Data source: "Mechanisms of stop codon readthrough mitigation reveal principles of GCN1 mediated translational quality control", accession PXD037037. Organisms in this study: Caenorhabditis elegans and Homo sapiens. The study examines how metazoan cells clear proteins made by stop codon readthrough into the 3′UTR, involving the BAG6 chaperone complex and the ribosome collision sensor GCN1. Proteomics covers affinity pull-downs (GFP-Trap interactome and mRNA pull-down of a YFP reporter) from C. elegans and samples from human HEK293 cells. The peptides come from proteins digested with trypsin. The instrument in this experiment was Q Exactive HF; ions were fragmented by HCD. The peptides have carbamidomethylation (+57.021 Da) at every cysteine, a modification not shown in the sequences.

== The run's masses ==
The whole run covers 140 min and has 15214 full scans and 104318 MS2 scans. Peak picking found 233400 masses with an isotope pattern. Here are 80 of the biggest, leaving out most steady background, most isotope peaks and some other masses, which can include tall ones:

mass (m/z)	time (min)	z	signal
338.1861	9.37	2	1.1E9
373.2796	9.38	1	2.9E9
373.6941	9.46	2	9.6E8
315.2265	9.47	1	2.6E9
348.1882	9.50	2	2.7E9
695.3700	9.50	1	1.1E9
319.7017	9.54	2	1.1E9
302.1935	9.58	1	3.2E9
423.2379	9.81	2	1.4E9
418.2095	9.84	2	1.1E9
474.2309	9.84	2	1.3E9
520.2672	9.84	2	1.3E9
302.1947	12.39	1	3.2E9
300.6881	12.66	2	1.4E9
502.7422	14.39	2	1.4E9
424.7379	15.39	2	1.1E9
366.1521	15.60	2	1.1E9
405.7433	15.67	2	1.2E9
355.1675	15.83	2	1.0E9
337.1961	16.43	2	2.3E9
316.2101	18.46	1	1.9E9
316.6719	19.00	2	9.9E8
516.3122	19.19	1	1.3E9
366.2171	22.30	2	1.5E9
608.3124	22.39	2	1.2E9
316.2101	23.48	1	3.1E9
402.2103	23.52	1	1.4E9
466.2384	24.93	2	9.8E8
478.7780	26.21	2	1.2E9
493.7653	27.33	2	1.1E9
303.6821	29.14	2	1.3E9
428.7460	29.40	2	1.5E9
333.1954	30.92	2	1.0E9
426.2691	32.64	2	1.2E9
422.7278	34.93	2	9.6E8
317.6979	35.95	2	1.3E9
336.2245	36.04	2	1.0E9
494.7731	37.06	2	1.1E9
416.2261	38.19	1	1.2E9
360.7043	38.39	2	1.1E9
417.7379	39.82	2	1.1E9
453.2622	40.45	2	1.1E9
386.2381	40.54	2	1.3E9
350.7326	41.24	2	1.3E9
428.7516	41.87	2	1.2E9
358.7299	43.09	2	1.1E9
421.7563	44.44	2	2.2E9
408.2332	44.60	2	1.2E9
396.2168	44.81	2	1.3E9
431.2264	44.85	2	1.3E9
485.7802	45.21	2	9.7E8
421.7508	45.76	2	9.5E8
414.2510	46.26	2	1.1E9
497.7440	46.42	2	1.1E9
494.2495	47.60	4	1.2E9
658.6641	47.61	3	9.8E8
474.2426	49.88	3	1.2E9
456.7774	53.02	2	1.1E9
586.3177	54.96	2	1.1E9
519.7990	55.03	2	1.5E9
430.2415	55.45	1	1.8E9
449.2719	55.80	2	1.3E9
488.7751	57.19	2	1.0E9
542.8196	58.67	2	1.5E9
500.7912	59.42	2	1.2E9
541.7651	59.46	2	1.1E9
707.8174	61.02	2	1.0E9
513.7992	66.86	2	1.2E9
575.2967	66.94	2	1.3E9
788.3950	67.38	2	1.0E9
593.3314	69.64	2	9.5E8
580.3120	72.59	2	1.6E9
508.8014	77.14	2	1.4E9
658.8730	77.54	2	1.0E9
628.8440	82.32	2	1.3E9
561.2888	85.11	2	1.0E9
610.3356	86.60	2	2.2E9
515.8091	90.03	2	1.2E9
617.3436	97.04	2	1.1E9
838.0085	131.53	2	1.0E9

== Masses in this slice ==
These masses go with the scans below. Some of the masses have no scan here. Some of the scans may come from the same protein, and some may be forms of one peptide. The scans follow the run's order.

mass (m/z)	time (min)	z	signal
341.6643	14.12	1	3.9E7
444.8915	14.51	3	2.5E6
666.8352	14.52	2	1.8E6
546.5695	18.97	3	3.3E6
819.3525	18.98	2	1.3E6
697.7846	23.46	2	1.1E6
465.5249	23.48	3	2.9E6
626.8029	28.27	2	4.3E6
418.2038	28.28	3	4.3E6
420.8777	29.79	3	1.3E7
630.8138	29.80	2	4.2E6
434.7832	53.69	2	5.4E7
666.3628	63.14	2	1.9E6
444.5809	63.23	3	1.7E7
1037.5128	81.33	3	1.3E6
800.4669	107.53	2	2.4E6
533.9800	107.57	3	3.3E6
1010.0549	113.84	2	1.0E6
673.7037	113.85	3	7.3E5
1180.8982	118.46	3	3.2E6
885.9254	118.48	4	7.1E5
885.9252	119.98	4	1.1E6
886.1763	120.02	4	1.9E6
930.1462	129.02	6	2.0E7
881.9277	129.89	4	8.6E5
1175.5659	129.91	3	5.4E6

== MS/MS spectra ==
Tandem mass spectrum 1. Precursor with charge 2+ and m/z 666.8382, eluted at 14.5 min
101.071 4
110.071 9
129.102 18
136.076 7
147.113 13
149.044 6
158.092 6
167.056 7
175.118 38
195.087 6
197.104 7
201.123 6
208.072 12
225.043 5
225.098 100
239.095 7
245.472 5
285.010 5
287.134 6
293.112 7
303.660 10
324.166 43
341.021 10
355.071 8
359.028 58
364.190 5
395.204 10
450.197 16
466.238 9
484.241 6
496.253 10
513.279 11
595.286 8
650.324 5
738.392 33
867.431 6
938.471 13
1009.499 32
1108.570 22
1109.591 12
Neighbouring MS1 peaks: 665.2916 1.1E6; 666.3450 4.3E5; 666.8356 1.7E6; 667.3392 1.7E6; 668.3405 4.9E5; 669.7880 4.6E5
Best hit: SHVAAEPQPGPSR
Estimated probability: 90%
Source protein: Zinc finger protein 275 (ZNF275, Q9NSD4, Homo sapiens)
Matched peaks:
m/z 101.071: Imm-Q
m/z 110.071: Imm-H
m/z 158.092: y1-NH3
m/z 175.118: y1
m/z 197.104: a2
m/z 225.098: b2
m/z 324.166: b3
m/z 395.204: b4
m/z 466.238: b5
m/z 496.253: y5-NH3
m/z 513.279: y5
m/z 595.286: b6
m/z 738.392: y7
m/z 867.431: y8
m/z 938.471: y9
m/z 1009.499: y10
m/z 1108.570: y11

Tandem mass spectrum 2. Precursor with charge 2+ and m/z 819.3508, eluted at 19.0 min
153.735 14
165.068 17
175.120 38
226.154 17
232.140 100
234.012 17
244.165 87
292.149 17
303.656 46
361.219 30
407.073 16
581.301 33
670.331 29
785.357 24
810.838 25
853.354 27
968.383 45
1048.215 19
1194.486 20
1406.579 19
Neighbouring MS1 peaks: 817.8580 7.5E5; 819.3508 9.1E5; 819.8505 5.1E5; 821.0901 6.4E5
Best hit: SRAEMYDDVHSDGR
Estimated probability: 90%
Source protein: SURP and G-patch domain-containing protein 2 (SUGP2, Q8IX01, Homo sapiens)
Matched peaks:
m/z 175.120: y1
m/z 232.140: y2
m/z 670.331: y6
m/z 785.357: y7
m/z 810.838: precursor-NH3++
m/z 853.354: b7
m/z 968.383: b8
m/z 1194.486: y10
m/z 1406.579: b12

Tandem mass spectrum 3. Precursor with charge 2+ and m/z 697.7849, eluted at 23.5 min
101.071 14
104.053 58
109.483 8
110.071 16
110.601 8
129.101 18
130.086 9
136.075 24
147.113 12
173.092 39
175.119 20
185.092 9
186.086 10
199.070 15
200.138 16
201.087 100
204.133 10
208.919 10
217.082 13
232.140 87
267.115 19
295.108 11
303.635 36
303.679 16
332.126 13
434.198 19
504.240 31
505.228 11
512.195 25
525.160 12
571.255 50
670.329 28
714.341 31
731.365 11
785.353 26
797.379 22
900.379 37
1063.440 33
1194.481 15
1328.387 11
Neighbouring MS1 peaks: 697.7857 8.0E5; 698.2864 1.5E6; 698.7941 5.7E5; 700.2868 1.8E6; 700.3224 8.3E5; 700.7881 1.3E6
Against scan 2, this peptide measures about 243.13 Da lighter. Shared peaks include scan 2's y1, y2, y6, y7 and y10.
Best hit: AEMYDDVHSDGR
Estimated probability: 99%
Source protein: SURP and G-patch domain-containing protein 2 (SUGP2, Q8IX01, Homo sapiens)
Matched peaks:
m/z 104.053: Imm-M
m/z 110.071: Imm-H
m/z 136.075: Imm-Y
m/z 173.092: a2
m/z 175.119: y1
m/z 201.087: b2
m/z 232.140: y2
m/z 332.126: b3
m/z 434.198: y4
m/z 571.255: y5
m/z 670.329: y6
m/z 785.353: y7
m/z 900.379: y8
m/z 1063.440: y9
m/z 1194.481: y10

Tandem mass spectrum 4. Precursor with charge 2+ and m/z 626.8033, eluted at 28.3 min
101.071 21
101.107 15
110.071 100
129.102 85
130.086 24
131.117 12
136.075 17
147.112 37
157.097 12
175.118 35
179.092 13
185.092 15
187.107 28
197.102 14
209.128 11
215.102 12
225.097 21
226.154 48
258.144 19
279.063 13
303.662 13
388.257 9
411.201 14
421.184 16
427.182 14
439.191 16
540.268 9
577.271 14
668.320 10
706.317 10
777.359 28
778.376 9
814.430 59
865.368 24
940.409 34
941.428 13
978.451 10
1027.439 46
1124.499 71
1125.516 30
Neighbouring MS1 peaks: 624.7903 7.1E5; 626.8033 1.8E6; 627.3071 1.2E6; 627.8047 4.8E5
Best hit: KPSYAEICQ(deam)R
Estimated probability: 98%
Source protein: La-related protein 4B (LARP4B, Q92615, Homo sapiens)
Matched peaks:
m/z 101.107: a1
m/z 136.075: Imm-Y
m/z 175.118: y1
m/z 209.128: b2-NH3
m/z 226.154: b2
m/z 577.271: y4
m/z 706.317: y5
m/z 777.359: y6
m/z 940.409: y7
m/z 1027.439: y8
m/z 1124.499: y9

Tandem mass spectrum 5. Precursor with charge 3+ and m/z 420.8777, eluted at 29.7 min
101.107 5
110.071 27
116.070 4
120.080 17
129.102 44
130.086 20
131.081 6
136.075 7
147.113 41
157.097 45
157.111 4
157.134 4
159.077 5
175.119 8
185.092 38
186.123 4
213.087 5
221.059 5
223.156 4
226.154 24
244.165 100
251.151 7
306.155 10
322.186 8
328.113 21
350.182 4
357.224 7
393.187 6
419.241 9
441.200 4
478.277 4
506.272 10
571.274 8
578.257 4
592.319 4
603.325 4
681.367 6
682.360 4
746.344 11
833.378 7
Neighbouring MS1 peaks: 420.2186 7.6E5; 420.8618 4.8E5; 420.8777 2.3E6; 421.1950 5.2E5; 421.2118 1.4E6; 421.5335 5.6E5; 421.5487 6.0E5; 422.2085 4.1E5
Best hit: SPSPAHLPDDPK
Estimated probability: 90%
Source protein: La-related protein 4B (LARP4B, Q92615, Homo sapiens)
Matched peaks:
m/z 101.107: Imm-K
m/z 110.071: Imm-H
m/z 129.102: y1-H2O
m/z 130.086: y1-NH3
m/z 147.113: y1
m/z 157.097: a2
m/z 185.092: b2
m/z 213.087: internal PD
m/z 223.156: internal HL-CO
m/z 226.154: y2-H2O
m/z 244.165: y2
m/z 251.151: internal HL
m/z 306.155: internal PAH
m/z 322.186: internal AHL
m/z 328.113: internal PDD
m/z 393.187: internal SPAH
m/z 419.241: internal PAHL
m/z 441.200: internal LPDD
m/z 571.274: y5
m/z 603.325: internal PSPAHL

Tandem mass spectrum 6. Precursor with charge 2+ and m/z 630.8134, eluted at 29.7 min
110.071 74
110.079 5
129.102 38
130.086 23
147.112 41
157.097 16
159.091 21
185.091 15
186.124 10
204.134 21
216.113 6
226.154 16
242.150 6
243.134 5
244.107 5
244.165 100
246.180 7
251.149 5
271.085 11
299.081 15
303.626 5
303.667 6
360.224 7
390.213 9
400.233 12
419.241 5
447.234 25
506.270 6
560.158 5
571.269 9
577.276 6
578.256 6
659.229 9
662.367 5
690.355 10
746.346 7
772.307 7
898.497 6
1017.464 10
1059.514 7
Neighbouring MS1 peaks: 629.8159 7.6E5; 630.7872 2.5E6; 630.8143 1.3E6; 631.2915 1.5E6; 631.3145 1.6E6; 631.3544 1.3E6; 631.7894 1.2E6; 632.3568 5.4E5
Same neutral mass as scan 5, in a different charge state and at about the same time. Shared peaks include that scan's b2, y1, y2 and y5.
Best hit: SPSPAHLPDDPK
Estimated probability: 90%
Source protein: La-related protein 4B (LARP4B, Q92615, Homo sapiens)
Matched peaks:
m/z 110.071: Imm-H
m/z 129.102: y1-H2O
m/z 130.086: y1-NH3
m/z 147.112: y1
m/z 157.097: a2
m/z 185.091: b2
m/z 226.154: y2-H2O
m/z 244.165: y2
m/z 251.149: internal HL
m/z 419.241: internal PAHL
m/z 571.269: y5
m/z 577.276: b6
m/z 690.355: b7
m/z 1017.464: b10
m/z 1059.514: y10-NH3

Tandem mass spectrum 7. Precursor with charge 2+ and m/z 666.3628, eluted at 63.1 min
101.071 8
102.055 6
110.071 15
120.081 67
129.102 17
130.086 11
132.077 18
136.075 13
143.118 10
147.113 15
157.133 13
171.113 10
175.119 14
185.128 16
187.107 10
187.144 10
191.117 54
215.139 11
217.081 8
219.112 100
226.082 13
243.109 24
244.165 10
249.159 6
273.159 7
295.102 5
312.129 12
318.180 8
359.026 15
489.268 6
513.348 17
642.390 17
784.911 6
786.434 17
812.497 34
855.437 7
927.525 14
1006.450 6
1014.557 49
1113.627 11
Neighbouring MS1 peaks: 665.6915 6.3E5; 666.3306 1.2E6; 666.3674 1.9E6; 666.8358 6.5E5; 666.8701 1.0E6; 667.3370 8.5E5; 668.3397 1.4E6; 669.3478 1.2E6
Best hit: FAVSDGLELRPK
Estimated probability: 90%
Source protein: Solute carrier family 25 member 32 (SLC25A32, Q9H2D1, Homo sapiens)
Matched peaks:
m/z 102.055: Imm-E
m/z 120.081: Imm-F
m/z 129.102: y1-H2O
m/z 130.086: y1-NH3
m/z 143.118: internal AV-CO
m/z 147.113: y1
m/z 171.113: internal AV
m/z 187.107: internal VS
m/z 191.117: a2
m/z 219.112: b2
m/z 244.165: y2
m/z 318.180: b3
m/z 513.348: y4
m/z 642.390: y5
m/z 812.497: y7
m/z 927.525: y8
m/z 1014.557: y9
m/z 1113.627: y10

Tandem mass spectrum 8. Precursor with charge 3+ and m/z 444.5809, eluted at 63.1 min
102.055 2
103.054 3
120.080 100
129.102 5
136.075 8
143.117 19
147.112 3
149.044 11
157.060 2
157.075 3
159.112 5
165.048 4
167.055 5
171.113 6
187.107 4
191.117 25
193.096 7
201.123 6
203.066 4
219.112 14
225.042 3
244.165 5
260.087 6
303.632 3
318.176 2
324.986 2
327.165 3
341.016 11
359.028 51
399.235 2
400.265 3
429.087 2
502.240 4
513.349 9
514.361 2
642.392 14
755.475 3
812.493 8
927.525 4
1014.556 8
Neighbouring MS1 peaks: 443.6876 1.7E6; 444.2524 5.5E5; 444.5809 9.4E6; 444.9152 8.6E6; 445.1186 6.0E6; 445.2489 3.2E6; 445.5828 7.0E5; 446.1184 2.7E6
Same neutral mass as scan 7, in a different charge state and at about the same time. The peaks in common include that scan's b2, y1, y2, y4, y5, y7, y8 and y9.
Best hit: FAVSDGLELRPK
Estimated probability: 99%
Source protein: Solute carrier family 25 member 32 (SLC25A32, Q9H2D1, Homo sapiens)
Matched peaks:
m/z 102.055: Imm-E
m/z 120.080: Imm-F
m/z 129.102: y1-H2O
m/z 143.117: internal AV-CO
m/z 147.112: y1
m/z 159.112: internal VS-CO
m/z 171.113: internal AV
m/z 187.107: internal VS
m/z 191.117: a2
m/z 203.066: internal SD
m/z 219.112: b2
m/z 244.165: y2
m/z 260.087: internal SDG
m/z 399.235: internal ELR
m/z 400.265: y3
m/z 513.349: y4
m/z 642.392: y5
m/z 755.475: y6
m/z 812.493: y7
m/z 927.525: y8
m/z 1014.556: y9

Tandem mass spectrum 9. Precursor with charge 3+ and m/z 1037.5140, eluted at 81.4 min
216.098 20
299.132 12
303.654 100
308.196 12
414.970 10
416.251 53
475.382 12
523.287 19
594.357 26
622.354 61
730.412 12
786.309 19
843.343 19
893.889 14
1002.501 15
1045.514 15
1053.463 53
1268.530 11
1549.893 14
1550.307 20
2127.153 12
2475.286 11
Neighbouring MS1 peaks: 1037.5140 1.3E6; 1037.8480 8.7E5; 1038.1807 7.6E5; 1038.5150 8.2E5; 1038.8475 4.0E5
Best hit: DSAHLM(ox)N(deam)GPISQTTSQTSSIPPLSQVPATK
Estimated probability: 55%
Alternatives: something unlisted, 45%
Source protein: La-related protein 4B (LARP4B, Q92615, Homo sapiens), if the peptide is right
Matched peaks:
m/z 308.196: internal IPP
m/z 416.251: y4
m/z 523.287: internal PPLSQ
m/z 622.354: internal PPLSQV
m/z 730.412: y7
m/z 786.309: b7
m/z 843.343: b8
m/z 893.889: b17++
m/z 1053.463: b10

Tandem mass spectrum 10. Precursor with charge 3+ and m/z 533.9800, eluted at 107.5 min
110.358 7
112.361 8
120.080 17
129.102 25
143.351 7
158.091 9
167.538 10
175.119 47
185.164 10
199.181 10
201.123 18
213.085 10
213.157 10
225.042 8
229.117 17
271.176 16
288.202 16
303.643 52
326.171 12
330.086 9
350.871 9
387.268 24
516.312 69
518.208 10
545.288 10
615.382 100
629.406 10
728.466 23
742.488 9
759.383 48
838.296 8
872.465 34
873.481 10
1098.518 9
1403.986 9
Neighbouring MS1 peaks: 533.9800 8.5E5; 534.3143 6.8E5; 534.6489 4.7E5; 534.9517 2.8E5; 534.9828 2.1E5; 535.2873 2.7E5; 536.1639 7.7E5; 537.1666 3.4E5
Best hit: KLSTDVDLIVEVLR
Estimated probability: 99%
Source protein: La-related protein 4B (LARP4B, Q92615, Homo sapiens)
Matched peaks:
m/z 158.091: y1-NH3
m/z 175.119: y1
m/z 185.164: internal IV-CO
m/z 201.123: internal LS
m/z 213.157: internal IV
m/z 229.117: internal DL
m/z 271.176: y2-NH3
m/z 288.202: y2
m/z 387.268: y3
m/z 516.312: y4
m/z 545.288: b5
m/z 615.382: y5
m/z 728.466: y6
m/z 759.383: b7
m/z 872.465: b8

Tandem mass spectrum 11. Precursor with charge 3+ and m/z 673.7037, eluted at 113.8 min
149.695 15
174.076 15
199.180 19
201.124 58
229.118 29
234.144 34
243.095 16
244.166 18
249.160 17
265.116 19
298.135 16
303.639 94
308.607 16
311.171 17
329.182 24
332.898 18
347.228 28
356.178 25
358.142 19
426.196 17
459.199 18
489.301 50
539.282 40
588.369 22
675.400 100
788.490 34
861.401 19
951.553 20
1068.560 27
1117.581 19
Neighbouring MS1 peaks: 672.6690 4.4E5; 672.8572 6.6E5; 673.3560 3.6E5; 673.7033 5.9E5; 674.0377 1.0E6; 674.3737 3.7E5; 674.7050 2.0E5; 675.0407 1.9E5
Best hit: LPEAQLSTVEYISVAALSK
Estimated probability: 90%
Source protein: Solute carrier family 25 member 32 (SLC25A32, Q9H2D1, Homo sapiens)
Matched peaks:
m/z 201.124: y4-NH3++
m/z 229.118: internal VE
m/z 234.144: y2
m/z 311.171: internal QLS-H2O
m/z 329.182: internal QLS
m/z 347.228: y3
m/z 426.196: internal PEAQ
m/z 489.301: y5
m/z 539.282: b5
m/z 588.369: y6
m/z 675.400: y7
m/z 788.490: y8
m/z 951.553: y9
m/z 1068.560: b10

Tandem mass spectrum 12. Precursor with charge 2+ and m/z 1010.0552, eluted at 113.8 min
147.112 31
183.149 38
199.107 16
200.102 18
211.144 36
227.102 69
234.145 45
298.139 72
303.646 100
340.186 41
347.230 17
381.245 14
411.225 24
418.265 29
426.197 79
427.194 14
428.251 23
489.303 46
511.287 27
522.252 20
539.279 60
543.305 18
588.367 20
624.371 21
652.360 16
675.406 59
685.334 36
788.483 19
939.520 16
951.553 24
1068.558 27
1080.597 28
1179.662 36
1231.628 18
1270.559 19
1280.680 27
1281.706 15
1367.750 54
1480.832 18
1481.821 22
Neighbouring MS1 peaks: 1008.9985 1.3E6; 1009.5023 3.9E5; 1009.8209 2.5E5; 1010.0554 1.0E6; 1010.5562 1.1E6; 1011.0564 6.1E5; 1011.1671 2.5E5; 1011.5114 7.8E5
The same neutral mass as scan 11, in a different charge state and at about the same time. Recurring here: that scan's b10, y2, y3, y5, y6, y7, y8 and y9.
Best hit: LPEAQLSTVEYISVAALSK
Estimated probability: 99%
Source protein: Solute carrier family 25 member 32 (SLC25A32, Q9H2D1, Homo sapiens)
Matched peaks:
m/z 147.112: y1
m/z 183.149: a2
m/z 199.107: internal PE-CO
m/z 200.102: internal AQ
m/z 211.144: b2
m/z 227.102: internal PE
m/z 234.145: y2
m/z 298.139: internal PEA
m/z 340.186: b3
m/z 347.230: y3
m/z 411.225: b4
m/z 418.265: y4
m/z 426.197: internal PEAQ
m/z 489.303: y5
m/z 511.287: a5
m/z 522.252: b5-NH3
m/z 539.279: b5
m/z 588.367: y6
m/z 624.371: a6
m/z 652.360: b6
m/z 675.406: y7
m/z 788.483: y8
m/z 939.520: b9
m/z 951.553: y9
m/z 1068.558: b10
m/z 1080.597: y10
m/z 1179.662: y11
m/z 1231.628: b11
m/z 1367.750: y13
m/z 1480.832: y14

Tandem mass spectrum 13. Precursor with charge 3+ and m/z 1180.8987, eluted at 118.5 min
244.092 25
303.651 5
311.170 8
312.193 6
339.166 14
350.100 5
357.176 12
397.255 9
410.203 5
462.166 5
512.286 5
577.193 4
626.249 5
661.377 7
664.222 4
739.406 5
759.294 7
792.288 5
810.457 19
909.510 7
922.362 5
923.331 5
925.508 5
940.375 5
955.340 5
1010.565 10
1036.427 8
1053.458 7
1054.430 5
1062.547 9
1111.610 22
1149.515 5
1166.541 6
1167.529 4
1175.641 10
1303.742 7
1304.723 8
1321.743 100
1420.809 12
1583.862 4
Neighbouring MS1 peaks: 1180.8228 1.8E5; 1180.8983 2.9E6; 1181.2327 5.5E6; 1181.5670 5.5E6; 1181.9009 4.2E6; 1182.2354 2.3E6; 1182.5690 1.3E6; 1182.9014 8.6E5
Best hit: ENLASDM(ox)YLISQMDSDQYVPITTVANLDHIK
Estimated probability: 99%
Source protein: La-related protein 4B (LARP4B, Q92615, Homo sapiens)
Matched peaks:
m/z 244.092: b2
m/z 312.193: internal PIT
m/z 339.166: b3-H2O
m/z 350.100: internal SDM(ox)
m/z 357.176: b3
m/z 397.255: y3
m/z 410.203: b4-H2O
m/z 462.166: internal SQMD
m/z 512.286: y4
m/z 661.377: y12++
m/z 739.406: y6
m/z 759.294: b7-H2O
m/z 810.457: y7
m/z 909.510: y8
m/z 922.362: b8-H2O
m/z 923.331: b8-NH3
m/z 940.375: b8
m/z 1010.565: y9
m/z 1036.427: b9-NH3
m/z 1053.458: b9
m/z 1111.610: y10
m/z 1149.515: b10-NH3
m/z 1166.541: b10
m/z 1303.742: y12-H2O
m/z 1304.723: y12-NH3
m/z 1321.743: y12
m/z 1420.809: y13
m/z 1583.862: y14

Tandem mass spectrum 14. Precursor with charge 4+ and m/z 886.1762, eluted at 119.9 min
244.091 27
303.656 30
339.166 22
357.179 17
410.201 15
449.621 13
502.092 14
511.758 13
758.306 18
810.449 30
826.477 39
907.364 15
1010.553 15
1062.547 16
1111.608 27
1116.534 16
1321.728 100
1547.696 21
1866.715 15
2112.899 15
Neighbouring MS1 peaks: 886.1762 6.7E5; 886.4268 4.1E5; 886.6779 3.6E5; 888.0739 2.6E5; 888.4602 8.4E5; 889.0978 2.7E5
Best hit: ENLASDMYLISQM(ox)DSDQYVPITTVANLDHIK as its M+1 isotope
Estimated probability: 30%
Alternatives: ENLASDM(ox)YLISQMDSDQYVPITTVANLDHIK as its M+1 isotope, 30%; something unlisted, 40%
Localization is not certain.
Source protein: La-related protein 4B (LARP4B, Q92615, Homo sapiens), if the peptide is right
Matched peaks (top candidate):
m/z 244.091: b2
m/z 339.166: b3-H2O
m/z 357.179: b3
m/z 410.201: b4-H2O
m/z 810.449: y7
m/z 907.364: b8-NH3
m/z 1010.553: y9
m/z 1111.608: y10
m/z 1321.728: y12

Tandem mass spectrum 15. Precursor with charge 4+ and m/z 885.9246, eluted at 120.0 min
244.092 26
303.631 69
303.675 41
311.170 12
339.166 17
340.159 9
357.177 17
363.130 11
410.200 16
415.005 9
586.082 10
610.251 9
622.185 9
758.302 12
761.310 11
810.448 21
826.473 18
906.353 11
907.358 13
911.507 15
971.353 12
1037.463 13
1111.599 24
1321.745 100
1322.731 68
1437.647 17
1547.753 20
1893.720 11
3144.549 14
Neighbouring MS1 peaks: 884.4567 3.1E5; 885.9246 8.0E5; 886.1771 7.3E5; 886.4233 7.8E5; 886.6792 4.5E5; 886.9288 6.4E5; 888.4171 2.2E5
The same neutral mass as scan 13, in a different charge state, but 2 min later. A modification may sit on another residue here, which would move the fragments between the two sites. Recurring here: scan 13's b2, b3, y7, y10 and y12.
Best hit: ENLASDMYLISQM(ox)DSDQYVPITTVANLDHIK
Estimated probability: 60%
Alternatives: something unlisted, 40%
Source protein: La-related protein 4B (LARP4B, Q92615, Homo sapiens), if the peptide is right
Matched peaks:
m/z 244.092: b2
m/z 339.166: b3-H2O
m/z 357.177: b3
m/z 363.130: internal SQM(ox)
m/z 410.200: b4-H2O
m/z 761.310: b7
m/z 810.448: y7
m/z 906.353: b8-H2O
m/z 907.358: b8-NH3
m/z 1037.463: b9
m/z 1111.599: y10
m/z 1321.745: y12

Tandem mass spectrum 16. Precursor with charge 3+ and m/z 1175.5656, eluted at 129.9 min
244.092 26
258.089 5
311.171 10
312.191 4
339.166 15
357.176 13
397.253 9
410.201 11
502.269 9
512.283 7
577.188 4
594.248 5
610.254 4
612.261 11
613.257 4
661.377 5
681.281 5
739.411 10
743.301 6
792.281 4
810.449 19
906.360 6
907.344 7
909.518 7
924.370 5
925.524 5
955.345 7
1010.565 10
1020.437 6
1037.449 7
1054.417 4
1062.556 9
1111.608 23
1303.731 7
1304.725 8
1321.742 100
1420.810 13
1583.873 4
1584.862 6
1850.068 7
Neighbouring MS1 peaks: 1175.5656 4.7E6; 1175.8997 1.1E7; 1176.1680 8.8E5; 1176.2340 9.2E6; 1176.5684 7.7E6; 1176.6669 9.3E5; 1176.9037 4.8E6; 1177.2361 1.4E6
Compared with scan 13, the neutral mass is about 16.00 Da lighter. The peaks in common include that scan's y7, y8, y9, y10, y12, y12++, y13 and y14. Moved by the same mass: scan 13's b8 to 924.370, b9 to 1037.449.
Best hit: ENLASDMYLISQMDSDQYVPITTVANLDHIK
Estimated probability: 90%
Source protein: La-related protein 4B (LARP4B, Q92615, Homo sapiens)
Matched peaks:
m/z 244.092: b2
m/z 312.191: internal PIT
m/z 339.166: b3-H2O
m/z 357.176: b3
m/z 397.253: y3
m/z 410.201: b4-H2O
m/z 512.283: y4
m/z 612.261: b6-H2O
m/z 661.377: y12++
m/z 739.411: y6
m/z 743.301: b7-H2O
m/z 810.449: y7
m/z 906.360: b8-H2O
m/z 907.344: b8-NH3
m/z 909.518: y8
m/z 924.370: b8
m/z 1010.565: y9
m/z 1020.437: b9-NH3
m/z 1037.449: b9
m/z 1111.608: y10
m/z 1303.731: y12-H2O
m/z 1304.725: y12-NH3
m/z 1321.742: y12
m/z 1420.810: y13
m/z 1583.873: y14

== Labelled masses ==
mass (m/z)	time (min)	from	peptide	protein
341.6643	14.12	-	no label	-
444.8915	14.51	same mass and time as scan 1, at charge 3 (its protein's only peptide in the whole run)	SHVAAEPQPGPSR	ZNF275 (rests on one peptide)
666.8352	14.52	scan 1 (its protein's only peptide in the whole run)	SHVAAEPQPGPSR	ZNF275 (rests on one peptide)
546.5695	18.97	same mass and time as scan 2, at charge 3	SRAEMYDDVHSDGR	SUGP2
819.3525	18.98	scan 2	SRAEMYDDVHSDGR	SUGP2
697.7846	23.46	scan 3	AEMYDDVHSDGR	SUGP2
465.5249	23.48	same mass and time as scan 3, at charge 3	AEMYDDVHSDGR	SUGP2
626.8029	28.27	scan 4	KPSYAEICQ(deam)R	LARP4B
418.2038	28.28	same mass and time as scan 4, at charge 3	KPSYAEICQ(deam)R	LARP4B
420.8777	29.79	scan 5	SPSPAHLPDDPK	LARP4B
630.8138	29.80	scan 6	SPSPAHLPDDPK	LARP4B
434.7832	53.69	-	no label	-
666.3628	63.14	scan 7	FAVSDGLELRPK	SLC25A32
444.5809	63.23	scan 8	FAVSDGLELRPK	SLC25A32
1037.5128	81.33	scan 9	DSAHLM(ox)N(deam)GPISQTTSQTSSIPPLSQVPATK (uncertain)	LARP4B, if the peptide is right
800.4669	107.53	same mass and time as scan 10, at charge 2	KLSTDVDLIVEVLR	LARP4B
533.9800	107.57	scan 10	KLSTDVDLIVEVLR	LARP4B
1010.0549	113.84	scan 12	LPEAQLSTVEYISVAALSK	SLC25A32
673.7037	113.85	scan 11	LPEAQLSTVEYISVAALSK	SLC25A32
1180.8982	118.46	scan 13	ENLASDM(ox)YLISQMDSDQYVPITTVANLDHIK	LARP4B
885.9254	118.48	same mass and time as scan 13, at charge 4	ENLASDM(ox)YLISQMDSDQYVPITTVANLDHIK	LARP4B
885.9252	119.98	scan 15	ENLASDMYLISQM(ox)DSDQYVPITTVANLDHIK (uncertain)	LARP4B, if the peptide is right
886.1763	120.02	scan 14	ENLASDMYLISQM(ox)DSDQYVPITTVANLDHIK as its M+1 isotope (only a guess)	LARP4B, if the peptide is right
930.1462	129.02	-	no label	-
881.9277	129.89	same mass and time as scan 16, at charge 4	ENLASDMYLISQMDSDQYVPITTVANLDHIK	LARP4B
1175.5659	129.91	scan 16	ENLASDMYLISQMDSDQYVPITTVANLDHIK	LARP4B

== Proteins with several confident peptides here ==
- Scans 2 and 3: 2 peptides of SURP and G-patch domain-containing protein 2 (SUGP2, Q8IX01, Homo sapiens). These scans cover residues 49-62 of its 1082 residues.
- Scans 4, 5, 6, 10, 13 and 16: 4 peptides of La-related protein 4B (LARP4B, Q92615, Homo sapiens). These scans cover residues 171-215, 599-610 and 647-656 of its 738 residues. Scans 9, 14 and 15 may belong here too.
- Scans 7, 8, 11 and 12: 2 peptides of Solute carrier family 25 member 32 (SLC25A32, Q9H2D1, Homo sapiens). These scans cover residues 50-61 and 217-235 of its 315 residues.